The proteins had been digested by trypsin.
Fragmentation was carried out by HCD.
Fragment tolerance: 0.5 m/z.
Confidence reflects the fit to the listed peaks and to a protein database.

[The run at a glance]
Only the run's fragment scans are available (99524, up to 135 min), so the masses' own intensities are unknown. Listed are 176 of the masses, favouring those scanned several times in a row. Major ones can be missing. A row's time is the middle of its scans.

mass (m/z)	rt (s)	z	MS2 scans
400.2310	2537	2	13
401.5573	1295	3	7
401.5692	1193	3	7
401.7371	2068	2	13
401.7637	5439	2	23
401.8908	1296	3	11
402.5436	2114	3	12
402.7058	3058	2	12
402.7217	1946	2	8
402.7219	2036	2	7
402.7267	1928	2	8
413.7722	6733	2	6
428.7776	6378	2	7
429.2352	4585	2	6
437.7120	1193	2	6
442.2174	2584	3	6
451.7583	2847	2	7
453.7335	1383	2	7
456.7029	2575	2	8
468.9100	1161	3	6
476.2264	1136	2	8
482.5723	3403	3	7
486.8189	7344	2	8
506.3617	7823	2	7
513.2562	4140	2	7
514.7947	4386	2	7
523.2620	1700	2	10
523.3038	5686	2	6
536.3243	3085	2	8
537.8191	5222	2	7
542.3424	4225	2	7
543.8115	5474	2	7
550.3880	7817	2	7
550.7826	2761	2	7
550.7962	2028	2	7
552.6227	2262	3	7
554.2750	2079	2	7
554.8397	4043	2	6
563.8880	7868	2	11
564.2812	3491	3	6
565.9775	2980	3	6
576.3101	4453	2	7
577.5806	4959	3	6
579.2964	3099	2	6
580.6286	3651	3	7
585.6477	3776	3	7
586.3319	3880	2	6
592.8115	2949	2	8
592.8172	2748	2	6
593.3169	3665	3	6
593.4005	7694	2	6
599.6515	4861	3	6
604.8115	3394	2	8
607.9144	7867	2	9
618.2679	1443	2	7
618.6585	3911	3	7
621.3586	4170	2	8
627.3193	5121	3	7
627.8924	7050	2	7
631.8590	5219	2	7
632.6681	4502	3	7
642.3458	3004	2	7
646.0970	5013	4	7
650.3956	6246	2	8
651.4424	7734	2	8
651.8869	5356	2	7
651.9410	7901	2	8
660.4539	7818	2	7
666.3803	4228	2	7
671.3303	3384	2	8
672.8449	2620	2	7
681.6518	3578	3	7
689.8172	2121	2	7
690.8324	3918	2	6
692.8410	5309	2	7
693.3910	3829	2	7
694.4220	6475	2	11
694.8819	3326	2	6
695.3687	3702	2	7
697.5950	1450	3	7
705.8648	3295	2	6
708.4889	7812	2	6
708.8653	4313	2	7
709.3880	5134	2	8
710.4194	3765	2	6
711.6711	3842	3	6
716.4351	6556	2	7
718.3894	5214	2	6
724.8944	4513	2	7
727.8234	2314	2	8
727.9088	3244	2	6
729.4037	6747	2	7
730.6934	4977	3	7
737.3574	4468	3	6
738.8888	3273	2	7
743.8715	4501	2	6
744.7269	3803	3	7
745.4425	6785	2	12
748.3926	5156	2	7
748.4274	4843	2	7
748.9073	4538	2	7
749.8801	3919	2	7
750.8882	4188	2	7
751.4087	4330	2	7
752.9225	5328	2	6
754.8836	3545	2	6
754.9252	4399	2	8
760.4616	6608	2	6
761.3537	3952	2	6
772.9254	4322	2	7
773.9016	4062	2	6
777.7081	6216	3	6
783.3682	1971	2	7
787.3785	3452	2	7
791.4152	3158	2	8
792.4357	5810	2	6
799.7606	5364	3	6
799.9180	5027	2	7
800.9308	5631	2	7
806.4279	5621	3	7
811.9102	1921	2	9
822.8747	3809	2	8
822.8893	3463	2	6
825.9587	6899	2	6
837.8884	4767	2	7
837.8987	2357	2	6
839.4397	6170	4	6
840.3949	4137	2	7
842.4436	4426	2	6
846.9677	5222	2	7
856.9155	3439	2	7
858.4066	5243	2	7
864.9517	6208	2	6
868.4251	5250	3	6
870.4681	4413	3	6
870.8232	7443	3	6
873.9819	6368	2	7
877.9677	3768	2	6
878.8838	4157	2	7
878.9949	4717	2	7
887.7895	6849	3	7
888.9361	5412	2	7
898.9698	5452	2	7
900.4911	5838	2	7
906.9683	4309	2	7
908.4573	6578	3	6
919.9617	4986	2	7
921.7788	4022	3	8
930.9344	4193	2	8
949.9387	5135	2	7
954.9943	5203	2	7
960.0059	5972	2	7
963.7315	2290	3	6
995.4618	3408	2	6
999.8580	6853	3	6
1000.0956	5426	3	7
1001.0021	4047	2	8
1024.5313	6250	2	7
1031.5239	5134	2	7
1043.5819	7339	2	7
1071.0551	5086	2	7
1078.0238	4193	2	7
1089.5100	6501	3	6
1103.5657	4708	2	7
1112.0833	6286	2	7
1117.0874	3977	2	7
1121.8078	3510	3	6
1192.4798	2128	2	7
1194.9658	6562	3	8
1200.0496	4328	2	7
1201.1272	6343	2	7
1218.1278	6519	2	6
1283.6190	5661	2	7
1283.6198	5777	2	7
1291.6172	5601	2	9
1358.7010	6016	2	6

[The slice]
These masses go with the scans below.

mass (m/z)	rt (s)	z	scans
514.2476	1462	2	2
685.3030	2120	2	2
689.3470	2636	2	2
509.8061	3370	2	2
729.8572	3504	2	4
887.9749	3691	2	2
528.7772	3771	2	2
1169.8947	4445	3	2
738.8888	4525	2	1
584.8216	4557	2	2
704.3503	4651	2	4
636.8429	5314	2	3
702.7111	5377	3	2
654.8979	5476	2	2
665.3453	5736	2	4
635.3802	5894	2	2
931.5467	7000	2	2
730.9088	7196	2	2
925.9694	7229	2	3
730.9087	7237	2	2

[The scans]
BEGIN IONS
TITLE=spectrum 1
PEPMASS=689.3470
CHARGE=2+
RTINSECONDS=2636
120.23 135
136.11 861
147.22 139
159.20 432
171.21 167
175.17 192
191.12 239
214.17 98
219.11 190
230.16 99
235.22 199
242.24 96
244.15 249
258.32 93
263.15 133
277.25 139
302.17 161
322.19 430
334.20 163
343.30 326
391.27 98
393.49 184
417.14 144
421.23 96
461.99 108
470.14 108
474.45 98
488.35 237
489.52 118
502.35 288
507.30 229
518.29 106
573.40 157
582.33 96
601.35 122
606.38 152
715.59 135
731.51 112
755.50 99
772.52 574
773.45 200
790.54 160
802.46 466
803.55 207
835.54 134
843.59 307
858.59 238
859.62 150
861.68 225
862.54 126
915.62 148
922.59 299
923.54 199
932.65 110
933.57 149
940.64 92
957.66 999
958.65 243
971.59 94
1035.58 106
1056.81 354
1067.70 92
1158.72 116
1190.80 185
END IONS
Assignment: SAYVNAGNLANQR (99%)
Ions assigned: 136.11 -> Y immonium; 159.20 -> b2; 175.17 -> y1; 322.19 -> b3; 421.23 -> b4; 488.35 -> y4; 507.30 -> a5; 518.29 -> b5-NH3; 601.35 -> y5; 606.38 -> b6; 715.59 -> y6; 755.50 -> y7-NH3; 772.52 -> y7; 773.45 -> y7 13C; 843.59 -> y8; 933.57 -> a10; 957.66 -> y9; 958.65 -> y9 13C; 1056.81 -> y10

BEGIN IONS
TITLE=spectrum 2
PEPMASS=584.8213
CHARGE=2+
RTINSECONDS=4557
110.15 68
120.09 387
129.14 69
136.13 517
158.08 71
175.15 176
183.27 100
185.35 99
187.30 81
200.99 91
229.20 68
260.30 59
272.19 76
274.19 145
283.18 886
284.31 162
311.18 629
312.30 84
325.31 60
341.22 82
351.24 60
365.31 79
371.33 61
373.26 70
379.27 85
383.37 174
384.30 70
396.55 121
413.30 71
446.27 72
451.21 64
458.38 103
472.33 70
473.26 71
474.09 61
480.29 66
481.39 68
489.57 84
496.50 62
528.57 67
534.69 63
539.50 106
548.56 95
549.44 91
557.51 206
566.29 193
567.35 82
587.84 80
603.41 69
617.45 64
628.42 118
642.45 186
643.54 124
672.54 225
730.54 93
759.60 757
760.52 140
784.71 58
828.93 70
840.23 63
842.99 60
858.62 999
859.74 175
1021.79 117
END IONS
Assignment: FYVSDVALVR (99%)
Ions assigned: 136.13 -> Y immonium; 158.08 -> y1-NH3; 175.15 -> y1; 274.19 -> y2; 283.18 -> a2; 311.18 -> b2; 458.38 -> y4; 557.51 -> y5; 672.54 -> y6; 759.60 -> y7; 760.52 -> y7 13C; 858.62 -> y8; 859.74 -> y8 13C; 1021.79 -> y9

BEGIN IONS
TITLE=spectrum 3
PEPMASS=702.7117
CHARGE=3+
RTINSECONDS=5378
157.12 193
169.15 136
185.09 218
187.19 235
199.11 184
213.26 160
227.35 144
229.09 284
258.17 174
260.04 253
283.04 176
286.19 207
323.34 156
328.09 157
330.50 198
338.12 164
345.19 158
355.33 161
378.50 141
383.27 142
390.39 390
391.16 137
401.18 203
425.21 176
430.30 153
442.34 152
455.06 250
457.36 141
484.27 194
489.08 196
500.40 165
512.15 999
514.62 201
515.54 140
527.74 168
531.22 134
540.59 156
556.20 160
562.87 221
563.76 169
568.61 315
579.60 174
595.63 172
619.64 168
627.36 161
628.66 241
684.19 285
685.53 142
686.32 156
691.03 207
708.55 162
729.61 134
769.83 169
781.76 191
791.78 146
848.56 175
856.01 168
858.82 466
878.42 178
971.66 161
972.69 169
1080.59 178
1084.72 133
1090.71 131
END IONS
Assignment: RTLAHEAQDLLDDTPAVLK (99%)
Ions assigned: 258.17 -> b2; 390.39 -> b7²⁺; 442.34 -> b4; 512.15 -> b9²⁺; 527.74 -> y5 or b14³⁺; 568.61 -> b10²⁺; 579.60 -> b5; 628.66 -> y6; 708.55 -> b6; 781.76 -> b14-H2O²⁺; 858.82 -> y8; 971.66 -> y9; 1084.72 -> y10

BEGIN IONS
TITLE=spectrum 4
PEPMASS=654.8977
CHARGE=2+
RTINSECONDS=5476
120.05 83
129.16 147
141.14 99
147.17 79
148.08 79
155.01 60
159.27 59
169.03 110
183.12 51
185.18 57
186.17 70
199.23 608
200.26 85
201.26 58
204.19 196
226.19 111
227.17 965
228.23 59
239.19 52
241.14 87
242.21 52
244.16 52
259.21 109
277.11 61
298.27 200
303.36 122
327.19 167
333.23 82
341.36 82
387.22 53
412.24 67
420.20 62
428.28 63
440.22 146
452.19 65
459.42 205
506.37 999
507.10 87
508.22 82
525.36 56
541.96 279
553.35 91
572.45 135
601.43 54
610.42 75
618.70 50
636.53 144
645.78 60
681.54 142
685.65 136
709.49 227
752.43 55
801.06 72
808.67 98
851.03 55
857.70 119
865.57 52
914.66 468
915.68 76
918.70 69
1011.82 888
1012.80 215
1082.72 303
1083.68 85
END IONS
Assignment: LLAPGGDLLGVVGK (99%)
Ions assigned: 129.16 -> y1-H2O; 147.17 -> y1; 186.17 -> y2-H2O; 199.23 -> a2; 204.19 -> y2; 227.17 -> b2; 298.27 -> b3; 303.36 -> y3; 459.42 -> y5; 506.37 -> y11²⁺; 541.96 -> y12²⁺; 572.45 -> y6; 685.65 -> y7; 709.49 -> a8; 857.70 -> y9; 914.66 -> y10; 915.68 -> y10 13C; 1011.82 -> y11; 1012.80 -> y11 13C; 1082.72 -> y12; 1083.68 -> y12 13C

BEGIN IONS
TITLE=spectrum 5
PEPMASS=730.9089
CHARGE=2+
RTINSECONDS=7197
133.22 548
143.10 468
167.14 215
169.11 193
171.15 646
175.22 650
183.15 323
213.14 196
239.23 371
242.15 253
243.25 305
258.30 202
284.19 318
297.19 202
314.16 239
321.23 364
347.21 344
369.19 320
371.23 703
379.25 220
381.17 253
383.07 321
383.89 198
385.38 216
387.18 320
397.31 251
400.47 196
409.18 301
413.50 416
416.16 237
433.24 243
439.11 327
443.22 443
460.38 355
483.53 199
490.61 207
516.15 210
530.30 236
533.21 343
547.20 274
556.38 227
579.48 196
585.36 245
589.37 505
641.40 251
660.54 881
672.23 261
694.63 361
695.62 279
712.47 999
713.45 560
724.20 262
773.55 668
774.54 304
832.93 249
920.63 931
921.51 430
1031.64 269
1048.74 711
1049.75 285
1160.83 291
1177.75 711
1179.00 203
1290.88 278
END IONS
Assignment: AVLEQFLAELTAR (99%)
Ions assigned: 143.10 -> a2; 171.15 -> b2; 175.22 -> y1; 284.19 -> b3; 347.21 -> y3; 385.38 -> a4; 387.18 -> y7²⁺; 413.50 -> b4; 460.38 -> y4; 589.37 -> y5; 660.54 -> y6; 773.55 -> y7; 774.54 -> y7 13C; 920.63 -> y8; 921.51 -> y8 13C; 1031.64 -> y9-NH3; 1048.74 -> y9; 1049.75 -> y9 13C; 1177.75 -> y10; 1290.88 -> y11

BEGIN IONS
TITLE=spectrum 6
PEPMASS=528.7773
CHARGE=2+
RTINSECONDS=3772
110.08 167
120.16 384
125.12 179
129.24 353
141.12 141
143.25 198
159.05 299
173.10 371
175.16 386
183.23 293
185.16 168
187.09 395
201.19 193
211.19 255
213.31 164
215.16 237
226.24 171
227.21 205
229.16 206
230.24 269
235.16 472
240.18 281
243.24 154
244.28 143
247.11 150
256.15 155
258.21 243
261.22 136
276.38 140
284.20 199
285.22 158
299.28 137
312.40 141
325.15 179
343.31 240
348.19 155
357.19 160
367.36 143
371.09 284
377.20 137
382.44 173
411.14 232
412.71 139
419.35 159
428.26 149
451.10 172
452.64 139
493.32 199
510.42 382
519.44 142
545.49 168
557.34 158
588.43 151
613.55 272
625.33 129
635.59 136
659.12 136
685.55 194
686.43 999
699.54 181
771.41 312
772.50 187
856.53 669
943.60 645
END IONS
Assignment: ISGLGFSGYR (99%)
Ions assigned: 120.16 -> F immonium; 173.10 -> a2; 175.16 -> y1; 183.23 -> b2-H2O; 201.19 -> b2; 230.24 -> a3; 240.18 -> b3-H2O; 258.21 -> b3; 343.31 -> a4; 428.26 -> b5; 557.34 -> b6-H2O; 686.43 -> y6; 856.53 -> y8; 943.60 -> y9

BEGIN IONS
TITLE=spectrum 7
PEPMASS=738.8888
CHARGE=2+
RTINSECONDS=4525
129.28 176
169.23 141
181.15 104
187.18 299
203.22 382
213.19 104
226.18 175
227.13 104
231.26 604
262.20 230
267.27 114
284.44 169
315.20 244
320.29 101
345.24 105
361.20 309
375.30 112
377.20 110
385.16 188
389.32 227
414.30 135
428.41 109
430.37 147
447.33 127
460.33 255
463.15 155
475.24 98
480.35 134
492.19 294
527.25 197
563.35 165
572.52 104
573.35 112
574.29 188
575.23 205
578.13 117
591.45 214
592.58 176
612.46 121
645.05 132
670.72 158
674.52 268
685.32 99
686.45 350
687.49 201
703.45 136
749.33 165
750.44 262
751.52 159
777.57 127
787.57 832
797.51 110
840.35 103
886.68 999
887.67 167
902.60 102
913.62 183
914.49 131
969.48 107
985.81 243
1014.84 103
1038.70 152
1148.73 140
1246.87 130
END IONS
Assignment: no peptide assigned

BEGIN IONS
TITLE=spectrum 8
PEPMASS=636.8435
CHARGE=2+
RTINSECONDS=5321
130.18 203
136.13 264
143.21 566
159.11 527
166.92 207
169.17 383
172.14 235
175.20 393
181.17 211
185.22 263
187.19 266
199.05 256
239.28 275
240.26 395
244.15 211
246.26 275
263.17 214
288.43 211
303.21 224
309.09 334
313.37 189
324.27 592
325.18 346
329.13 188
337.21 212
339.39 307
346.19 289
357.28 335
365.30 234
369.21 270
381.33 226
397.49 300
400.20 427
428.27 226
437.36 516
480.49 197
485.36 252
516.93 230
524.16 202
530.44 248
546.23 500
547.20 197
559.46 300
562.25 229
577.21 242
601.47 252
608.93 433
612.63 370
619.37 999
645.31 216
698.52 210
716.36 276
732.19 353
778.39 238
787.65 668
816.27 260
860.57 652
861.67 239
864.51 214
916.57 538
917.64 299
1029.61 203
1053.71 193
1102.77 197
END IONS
Assignment: GLSVEAAVEELR (99%)
Ions assigned: 143.21 -> a2; 175.20 -> y1; 240.26 -> b3-H2O; 288.43 -> y2; 329.13 -> a4; 339.39 -> b4-H2O; 357.28 -> b4; 546.23 -> y4; 547.20 -> y4 13C; 645.31 -> y5; 698.52 -> y6-H2O; 716.36 -> y6; 787.65 -> y7; 916.57 -> y8; 917.64 -> y8 13C; 1102.77 -> y10

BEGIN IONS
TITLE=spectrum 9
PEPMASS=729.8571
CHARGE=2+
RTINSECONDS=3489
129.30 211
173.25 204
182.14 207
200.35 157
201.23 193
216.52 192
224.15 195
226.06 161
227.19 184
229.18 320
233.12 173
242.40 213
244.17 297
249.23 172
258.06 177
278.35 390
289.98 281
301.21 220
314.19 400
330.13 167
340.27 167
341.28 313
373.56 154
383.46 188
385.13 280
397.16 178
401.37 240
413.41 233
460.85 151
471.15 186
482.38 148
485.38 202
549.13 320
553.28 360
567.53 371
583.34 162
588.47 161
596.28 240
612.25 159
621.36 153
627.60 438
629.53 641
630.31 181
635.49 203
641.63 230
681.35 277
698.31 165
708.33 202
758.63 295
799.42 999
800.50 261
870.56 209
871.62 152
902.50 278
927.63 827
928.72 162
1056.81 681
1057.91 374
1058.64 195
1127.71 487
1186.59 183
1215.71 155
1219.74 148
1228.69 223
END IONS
Assignment: ETTAEGAGLPELDR (99%)
Ions assigned: 314.19 -> b3-H2O; 629.53 -> y5; 799.42 -> y7; 800.50 -> y7 13C; 870.56 -> y8; 927.63 -> y9; 928.72 -> y9 13C; 1056.81 -> y10; 1057.91 -> y10 13C; 1127.71 -> y11; 1228.69 -> y12

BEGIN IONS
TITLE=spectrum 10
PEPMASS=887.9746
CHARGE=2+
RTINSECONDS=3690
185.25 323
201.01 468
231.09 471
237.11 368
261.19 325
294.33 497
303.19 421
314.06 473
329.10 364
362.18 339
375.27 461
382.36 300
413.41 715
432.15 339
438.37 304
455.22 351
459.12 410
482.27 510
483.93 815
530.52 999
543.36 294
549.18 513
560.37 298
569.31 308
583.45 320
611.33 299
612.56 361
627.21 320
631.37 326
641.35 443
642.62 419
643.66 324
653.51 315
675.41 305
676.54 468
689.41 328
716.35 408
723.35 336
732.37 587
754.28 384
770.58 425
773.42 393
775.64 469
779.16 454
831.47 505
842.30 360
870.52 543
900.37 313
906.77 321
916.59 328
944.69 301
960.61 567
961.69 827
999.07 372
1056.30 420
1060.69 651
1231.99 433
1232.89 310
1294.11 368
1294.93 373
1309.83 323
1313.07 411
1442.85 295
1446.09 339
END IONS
Assignment: VTETLTAVEVTTPATNK (99%)
Ions assigned: 201.01 -> b2; 261.19 -> y2; 362.18 -> y3; 530.52 -> y5 or y10²⁺; 631.37 -> y6; 716.35 -> b7; 732.37 -> y7; 831.47 -> y8; 944.69 -> b9; 960.61 -> y9

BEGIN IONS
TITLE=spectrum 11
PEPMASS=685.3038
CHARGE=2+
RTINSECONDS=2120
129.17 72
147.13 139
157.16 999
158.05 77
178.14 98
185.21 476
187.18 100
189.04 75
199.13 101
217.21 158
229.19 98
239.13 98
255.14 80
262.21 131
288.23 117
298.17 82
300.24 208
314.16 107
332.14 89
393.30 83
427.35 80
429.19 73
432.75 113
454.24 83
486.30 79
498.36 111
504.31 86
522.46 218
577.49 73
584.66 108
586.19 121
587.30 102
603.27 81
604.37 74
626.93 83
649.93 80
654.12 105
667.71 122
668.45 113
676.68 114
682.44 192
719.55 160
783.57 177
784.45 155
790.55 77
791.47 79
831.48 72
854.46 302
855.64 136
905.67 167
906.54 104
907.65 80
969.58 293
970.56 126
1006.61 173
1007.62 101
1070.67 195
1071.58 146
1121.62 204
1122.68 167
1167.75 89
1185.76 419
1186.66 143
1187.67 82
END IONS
Assignment: ALDTDATC[Carbamidomethyl]EM[Oxidation]VK (99%)
Ions assigned: 129.17 -> y1-H2O; 147.13 -> y1; 157.16 -> a2; 185.21 -> b2; 300.24 -> b3; 393.30 -> y3; 498.36 -> b5-H2O; 504.31 -> y4-H2O; 522.46 -> y4; 649.93 -> y11²⁺; 676.68 -> precursor-H2O²⁺; 682.44 -> y5; 783.57 -> y6; 831.48 -> b8-NH3; 854.46 -> y7; 855.64 -> y7 13C; 969.58 -> y8; 970.56 -> y8 13C; 1070.67 -> y9; 1071.58 -> y9 13C; 1185.76 -> y10; 1186.66 -> y10 13C

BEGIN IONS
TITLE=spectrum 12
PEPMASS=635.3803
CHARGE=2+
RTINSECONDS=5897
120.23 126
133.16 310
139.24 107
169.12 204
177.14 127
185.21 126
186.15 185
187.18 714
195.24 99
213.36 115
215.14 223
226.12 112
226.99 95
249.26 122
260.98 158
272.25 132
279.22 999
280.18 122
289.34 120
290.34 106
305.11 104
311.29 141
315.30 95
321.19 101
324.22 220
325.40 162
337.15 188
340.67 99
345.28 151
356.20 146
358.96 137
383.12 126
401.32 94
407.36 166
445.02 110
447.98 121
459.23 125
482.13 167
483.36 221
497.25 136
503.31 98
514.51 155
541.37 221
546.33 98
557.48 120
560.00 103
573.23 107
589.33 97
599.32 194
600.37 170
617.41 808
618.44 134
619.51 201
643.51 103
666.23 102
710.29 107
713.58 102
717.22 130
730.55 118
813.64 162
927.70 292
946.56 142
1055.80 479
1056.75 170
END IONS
Assignment: TLGANGLELLLR (99%)
Ions assigned: 187.18 -> a2; 215.14 -> b2; 272.25 -> b3; 315.30 -> a4; 401.32 -> y3; 407.36 -> y7²⁺; 514.51 -> y4; 643.51 -> y5; 813.64 -> y7; 927.70 -> y8; 1055.80 -> y10; 1056.75 -> y10 13C

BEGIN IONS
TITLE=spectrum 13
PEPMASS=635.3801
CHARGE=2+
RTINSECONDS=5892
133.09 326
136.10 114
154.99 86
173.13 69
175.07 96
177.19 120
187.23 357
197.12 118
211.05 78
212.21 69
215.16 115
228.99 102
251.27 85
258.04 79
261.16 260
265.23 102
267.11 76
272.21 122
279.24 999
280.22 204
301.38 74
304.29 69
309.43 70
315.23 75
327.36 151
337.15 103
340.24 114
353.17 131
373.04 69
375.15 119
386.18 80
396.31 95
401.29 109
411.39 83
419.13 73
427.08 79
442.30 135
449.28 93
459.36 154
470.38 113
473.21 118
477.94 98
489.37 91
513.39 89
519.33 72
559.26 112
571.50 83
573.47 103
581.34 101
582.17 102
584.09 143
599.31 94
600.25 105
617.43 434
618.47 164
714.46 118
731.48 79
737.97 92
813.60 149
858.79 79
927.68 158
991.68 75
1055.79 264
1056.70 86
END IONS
Same precursor as scan 12 and at about the same time. Shared peaks include that scan's b2, b3, y3, y7, y8 and y10.
Assignment: TLGANGLELLLR (90%)
Ions assigned: 175.07 -> y1; 187.23 -> a2; 197.12 -> b2-H2O; 215.16 -> b2; 272.21 -> b3; 315.23 -> a4; 401.29 -> y3; 519.33 -> y10-H2O²⁺; 813.60 -> y7; 927.68 -> y8; 1055.79 -> y10; 1056.70 -> y10 13C

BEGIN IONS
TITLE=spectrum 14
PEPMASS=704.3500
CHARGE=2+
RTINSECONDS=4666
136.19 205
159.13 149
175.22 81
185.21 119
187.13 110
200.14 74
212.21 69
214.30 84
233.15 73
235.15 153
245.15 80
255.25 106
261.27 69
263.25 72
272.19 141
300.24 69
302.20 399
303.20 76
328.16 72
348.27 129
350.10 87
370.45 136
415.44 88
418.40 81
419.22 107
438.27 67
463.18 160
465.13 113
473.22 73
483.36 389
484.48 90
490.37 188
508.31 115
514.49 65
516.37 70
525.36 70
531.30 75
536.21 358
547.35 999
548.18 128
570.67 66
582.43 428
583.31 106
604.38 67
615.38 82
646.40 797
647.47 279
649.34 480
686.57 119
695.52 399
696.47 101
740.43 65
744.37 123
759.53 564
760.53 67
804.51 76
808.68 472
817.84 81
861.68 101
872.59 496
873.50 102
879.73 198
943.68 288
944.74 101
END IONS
Assignment: DADYALLVGAM[Oxidation]PR (99%)
Ions assigned: 136.19 -> Y immonium; 159.13 -> a2; 175.22 -> y1; 187.13 -> b2; 255.25 -> y2-NH3; 272.19 -> y2; 302.20 -> b3; 419.22 -> y3; 465.13 -> b4; 473.22 -> y4-NH3; 490.37 -> y4; 508.31 -> a5; 536.21 -> b5; 547.35 -> y5; 548.18 -> y5 13C; 646.40 -> y6; 647.47 -> y6 13C; 649.34 -> b6; 695.52 -> precursor-H2O²⁺; 744.37 -> b7-H2O; 759.53 -> y7; 760.53 -> y7 13C; 872.59 -> y8; 873.50 -> y8 13C; 943.68 -> y9; 944.74 -> y9 13C

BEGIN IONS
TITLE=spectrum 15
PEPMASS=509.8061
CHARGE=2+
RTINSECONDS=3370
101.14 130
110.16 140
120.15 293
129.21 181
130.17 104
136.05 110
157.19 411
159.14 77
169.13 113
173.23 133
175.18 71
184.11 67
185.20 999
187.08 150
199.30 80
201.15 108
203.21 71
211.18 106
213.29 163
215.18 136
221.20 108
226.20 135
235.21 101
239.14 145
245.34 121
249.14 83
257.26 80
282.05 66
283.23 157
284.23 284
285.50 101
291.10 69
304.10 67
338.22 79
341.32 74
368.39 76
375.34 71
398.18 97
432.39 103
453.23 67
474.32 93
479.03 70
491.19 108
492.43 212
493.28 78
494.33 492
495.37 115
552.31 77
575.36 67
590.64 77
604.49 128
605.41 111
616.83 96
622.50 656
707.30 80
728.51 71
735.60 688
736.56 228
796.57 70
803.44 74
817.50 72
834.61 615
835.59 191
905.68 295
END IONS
Assignment: IAVIQGVYR (99%)
Ions assigned: 136.05 -> Y immonium; 157.19 -> a2 or y1-H2O; 175.18 -> y1; 185.20 -> b2; 284.23 -> b3; 338.22 -> y2; 368.39 -> y6²⁺; 494.33 -> y4; 495.37 -> y4 13C; 622.50 -> y5; 735.60 -> y6; 736.56 -> y6 13C; 817.50 -> y7-NH3; 834.61 -> y7; 835.59 -> y7 13C; 905.68 -> y8

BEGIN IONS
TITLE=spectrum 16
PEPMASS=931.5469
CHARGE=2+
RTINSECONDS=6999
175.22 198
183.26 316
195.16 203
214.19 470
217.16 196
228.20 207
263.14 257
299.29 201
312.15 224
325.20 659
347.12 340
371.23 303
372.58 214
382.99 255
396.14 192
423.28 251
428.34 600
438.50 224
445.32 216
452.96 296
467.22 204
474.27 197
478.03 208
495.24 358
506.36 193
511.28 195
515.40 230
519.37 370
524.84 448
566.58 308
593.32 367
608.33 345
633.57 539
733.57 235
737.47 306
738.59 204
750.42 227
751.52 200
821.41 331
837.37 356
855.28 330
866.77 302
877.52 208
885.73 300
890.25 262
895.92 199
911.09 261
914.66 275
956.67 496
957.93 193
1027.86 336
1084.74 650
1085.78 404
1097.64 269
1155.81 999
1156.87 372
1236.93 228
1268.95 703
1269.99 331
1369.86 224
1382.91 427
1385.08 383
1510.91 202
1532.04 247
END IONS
Assignment: GVPVQILAGAAEAGAVLVAR (90%)
Ions assigned: 175.22 -> y1; 228.20 -> y2-H2O; 885.73 -> y9; 956.67 -> y10; 1027.86 -> y11; 1084.74 -> y12; 1085.78 -> y12 13C; 1155.81 -> y13; 1156.87 -> y13 13C; 1268.95 -> y14; 1269.99 -> y14 13C

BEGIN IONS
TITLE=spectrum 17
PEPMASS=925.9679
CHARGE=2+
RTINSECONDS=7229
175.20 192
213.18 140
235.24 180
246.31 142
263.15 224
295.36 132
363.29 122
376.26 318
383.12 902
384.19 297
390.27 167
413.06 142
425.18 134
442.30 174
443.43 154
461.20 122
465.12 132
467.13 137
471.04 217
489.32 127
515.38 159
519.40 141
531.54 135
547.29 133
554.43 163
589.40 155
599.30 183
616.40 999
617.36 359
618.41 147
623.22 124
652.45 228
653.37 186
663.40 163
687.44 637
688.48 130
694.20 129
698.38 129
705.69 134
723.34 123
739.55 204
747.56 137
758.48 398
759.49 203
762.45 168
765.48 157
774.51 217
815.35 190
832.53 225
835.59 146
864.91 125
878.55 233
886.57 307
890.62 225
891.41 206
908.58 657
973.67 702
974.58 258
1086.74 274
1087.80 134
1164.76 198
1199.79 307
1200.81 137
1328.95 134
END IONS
Assignment: DFLFELLSQAAPSGAER (99%)
Ions assigned: 175.20 -> y1; 235.24 -> a2; 263.15 -> b2; 376.26 -> b3; 519.40 -> y5; 616.40 -> y6; 617.36 -> y6 13C; 652.45 -> b5; 687.44 -> y7; 688.48 -> y7 13C; 747.56 -> b6-H2O; 758.48 -> y8; 759.49 -> y8 13C; 765.48 -> b6; 878.55 -> b7; 886.57 -> y9; 973.67 -> y10; 974.58 -> y10 13C; 1086.74 -> y11; 1087.80 -> y11 13C; 1164.76 -> b10; 1199.79 -> y12; 1200.81 -> y12 13C

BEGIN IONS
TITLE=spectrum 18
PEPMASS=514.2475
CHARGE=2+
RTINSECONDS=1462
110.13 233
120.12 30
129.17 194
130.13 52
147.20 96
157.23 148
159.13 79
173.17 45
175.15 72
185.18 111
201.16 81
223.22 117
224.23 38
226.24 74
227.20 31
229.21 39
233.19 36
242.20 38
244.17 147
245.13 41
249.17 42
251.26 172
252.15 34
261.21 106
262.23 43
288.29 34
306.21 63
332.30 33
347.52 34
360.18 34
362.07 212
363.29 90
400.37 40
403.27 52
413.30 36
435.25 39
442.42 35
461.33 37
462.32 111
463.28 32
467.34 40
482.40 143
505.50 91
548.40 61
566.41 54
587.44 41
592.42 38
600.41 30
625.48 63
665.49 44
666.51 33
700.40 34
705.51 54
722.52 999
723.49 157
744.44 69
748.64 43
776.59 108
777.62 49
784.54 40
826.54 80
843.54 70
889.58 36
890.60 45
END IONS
Assignment: TGM[Oxidation]PYVTSR (99%)
Ions assigned: 157.23 -> y1-H2O; 159.13 -> b2; 175.15 -> y1; 244.17 -> y2-H2O; 262.23 -> y2; 306.21 -> b3; 362.07 -> y6²⁺; 363.29 -> y3; 403.27 -> b4; 435.25 -> y7²⁺; 462.32 -> y4; 463.28 -> y4 13C; 505.50 -> precursor-H2O²⁺; 566.41 -> b5; 625.48 -> y5; 665.49 -> b6; 705.51 -> y6-NH3; 722.52 -> y6; 723.49 -> y6 13C

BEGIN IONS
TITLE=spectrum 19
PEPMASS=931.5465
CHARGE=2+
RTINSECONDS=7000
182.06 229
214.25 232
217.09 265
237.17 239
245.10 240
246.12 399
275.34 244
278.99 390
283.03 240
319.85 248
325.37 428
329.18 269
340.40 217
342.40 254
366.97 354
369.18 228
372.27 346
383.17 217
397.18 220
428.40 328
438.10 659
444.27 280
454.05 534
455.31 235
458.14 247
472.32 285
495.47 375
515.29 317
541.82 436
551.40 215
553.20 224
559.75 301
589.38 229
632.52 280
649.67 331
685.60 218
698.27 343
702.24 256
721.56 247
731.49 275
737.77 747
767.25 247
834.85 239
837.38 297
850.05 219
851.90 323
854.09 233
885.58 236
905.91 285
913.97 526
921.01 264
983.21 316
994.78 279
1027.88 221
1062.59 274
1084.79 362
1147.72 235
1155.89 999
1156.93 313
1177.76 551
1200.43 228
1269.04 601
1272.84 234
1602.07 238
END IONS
Same precursor as scan 16 and at about the same time. Shared peaks include that scan's y9, y11, y12, y13 and y14.
Assignment: GVPVQILAGAAEAGAVLVAR (90%)
Ions assigned: 246.12 -> y2; 325.37 -> a4; 685.60 -> y7; 885.58 -> y9; 1027.88 -> y11; 1084.79 -> y12; 1155.89 -> y13; 1156.93 -> y13 13C; 1177.76 -> b13; 1269.04 -> y14

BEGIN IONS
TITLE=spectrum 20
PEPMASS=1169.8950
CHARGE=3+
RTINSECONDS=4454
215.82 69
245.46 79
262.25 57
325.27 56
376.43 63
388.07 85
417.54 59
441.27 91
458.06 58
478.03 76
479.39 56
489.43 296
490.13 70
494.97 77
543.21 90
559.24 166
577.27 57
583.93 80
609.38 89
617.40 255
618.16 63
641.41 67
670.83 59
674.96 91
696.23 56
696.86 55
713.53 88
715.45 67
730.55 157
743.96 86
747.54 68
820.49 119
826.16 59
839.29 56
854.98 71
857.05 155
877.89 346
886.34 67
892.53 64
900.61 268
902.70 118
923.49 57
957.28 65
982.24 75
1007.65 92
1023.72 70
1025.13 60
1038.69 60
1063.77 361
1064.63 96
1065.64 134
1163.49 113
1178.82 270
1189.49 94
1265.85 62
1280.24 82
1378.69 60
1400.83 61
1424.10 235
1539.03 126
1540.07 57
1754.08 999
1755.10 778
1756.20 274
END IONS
Assignment: GISNLNNMAMFSVSGPGMKGMVGMAARVFAAM[Oxidation]SR picked at isotope +1 (5%); or GISNLNNMAMFSVSGPGMKGMVGM[Oxidation]AARVFAAMSR picked at isotope +1 (5%); or GISNLNNMAMFSVSGPGMKGM[Oxidation]VGMAARVFAAMSR picked at isotope +1 (5%); or GISNLNNMAMFSVSGPGM[Oxidation]KGMVGMAARVFAAMSR picked at isotope +1 (5%); or anything else (80%)
These differ only in where the modification sits.
Ions assigned for the leading candidate: 262.25 -> y2; 696.23 -> b7-NH3; 713.53 -> b7; 839.29 -> b17²⁺; 1007.65 -> y9-NH3; 1163.49 -> precursor-H2O³⁺

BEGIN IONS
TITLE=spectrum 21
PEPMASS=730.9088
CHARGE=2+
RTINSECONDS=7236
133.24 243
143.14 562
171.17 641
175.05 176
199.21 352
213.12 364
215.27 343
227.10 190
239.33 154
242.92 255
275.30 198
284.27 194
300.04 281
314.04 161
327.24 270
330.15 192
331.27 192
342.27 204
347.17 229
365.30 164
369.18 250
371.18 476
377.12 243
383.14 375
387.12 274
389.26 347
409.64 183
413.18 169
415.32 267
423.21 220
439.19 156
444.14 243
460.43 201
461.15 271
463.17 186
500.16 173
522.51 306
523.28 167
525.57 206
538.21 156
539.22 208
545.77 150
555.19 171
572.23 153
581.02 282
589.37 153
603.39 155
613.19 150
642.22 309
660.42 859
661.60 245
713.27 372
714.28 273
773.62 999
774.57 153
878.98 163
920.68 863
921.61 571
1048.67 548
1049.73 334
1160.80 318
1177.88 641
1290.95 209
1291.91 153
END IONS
Same precursor as scan 5. Recurring here: that scan's y4, y5, y6, y7, y8, y9, y10 and y11.
Assignment: AVLEQFLAELTAR (99%)
Ions assigned: 143.14 -> a2; 171.17 -> b2; 175.05 -> y1; 284.27 -> b3; 347.17 -> y3; 413.18 -> b4; 460.43 -> y4; 461.15 -> y8²⁺; 589.37 -> y5; 660.42 -> y6; 661.60 -> y6 13C; 773.62 -> y7; 774.57 -> y7 13C; 920.68 -> y8; 921.61 -> y8 13C; 1048.67 -> y9; 1049.73 -> y9 13C; 1177.88 -> y10; 1290.95 -> y11; 1291.91 -> y11 13C

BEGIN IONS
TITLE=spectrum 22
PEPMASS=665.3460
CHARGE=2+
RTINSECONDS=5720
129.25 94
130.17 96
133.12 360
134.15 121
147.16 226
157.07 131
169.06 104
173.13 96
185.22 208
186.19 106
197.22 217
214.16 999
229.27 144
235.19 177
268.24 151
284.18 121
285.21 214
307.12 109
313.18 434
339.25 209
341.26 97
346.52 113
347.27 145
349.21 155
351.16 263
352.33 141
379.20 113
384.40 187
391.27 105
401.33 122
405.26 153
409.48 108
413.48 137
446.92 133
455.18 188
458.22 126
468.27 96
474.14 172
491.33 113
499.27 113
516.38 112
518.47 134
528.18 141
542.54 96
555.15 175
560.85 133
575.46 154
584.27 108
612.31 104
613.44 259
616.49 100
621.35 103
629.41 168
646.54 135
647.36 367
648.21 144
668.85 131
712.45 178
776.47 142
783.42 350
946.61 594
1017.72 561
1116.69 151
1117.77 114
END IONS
Assignment: VNVAYAVFDGFK (99%)
Ions assigned: 129.25 -> y1-H2O; 130.17 -> y1-NH3; 147.16 -> y1; 197.22 -> b2-NH3; 214.16 -> b2; 285.21 -> a3; 313.18 -> b3; 351.16 -> y3; 384.40 -> b4; 613.44 -> y5; 712.45 -> y6; 783.42 -> y7; 946.61 -> y8; 1017.72 -> y9; 1116.69 -> y10; 1117.77 -> y10 13C

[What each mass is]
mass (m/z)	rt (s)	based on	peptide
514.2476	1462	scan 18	TGM[Oxidation]PYVTSR
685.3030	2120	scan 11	ALDTDATC[Carbamidomethyl]EM[Oxidation]VK
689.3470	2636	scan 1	SAYVNAGNLANQR
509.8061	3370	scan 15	IAVIQGVYR
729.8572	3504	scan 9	ETTAEGAGLPELDR
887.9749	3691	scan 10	VTETLTAVEVTTPATNK
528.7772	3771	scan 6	ISGLGFSGYR
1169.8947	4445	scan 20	GISNLNNMAMFSVSGPGMKGMVGMAARVFAAM[Oxidation]SR picked at isotope +1 (only a guess)
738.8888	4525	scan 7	unknown
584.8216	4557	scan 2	FYVSDVALVR
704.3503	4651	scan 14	DADYALLVGAM[Oxidation]PR
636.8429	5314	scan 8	GLSVEAAVEELR
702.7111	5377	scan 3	RTLAHEAQDLLDDTPAVLK
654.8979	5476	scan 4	LLAPGGDLLGVVGK
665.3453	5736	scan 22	VNVAYAVFDGFK
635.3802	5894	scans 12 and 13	TLGANGLELLLR
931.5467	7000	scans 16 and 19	GVPVQILAGAAEAGAVLVAR
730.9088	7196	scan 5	AVLEQFLAELTAR
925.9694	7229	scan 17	DFLFELLSQAAPSGAER
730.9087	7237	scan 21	AVLEQFLAELTAR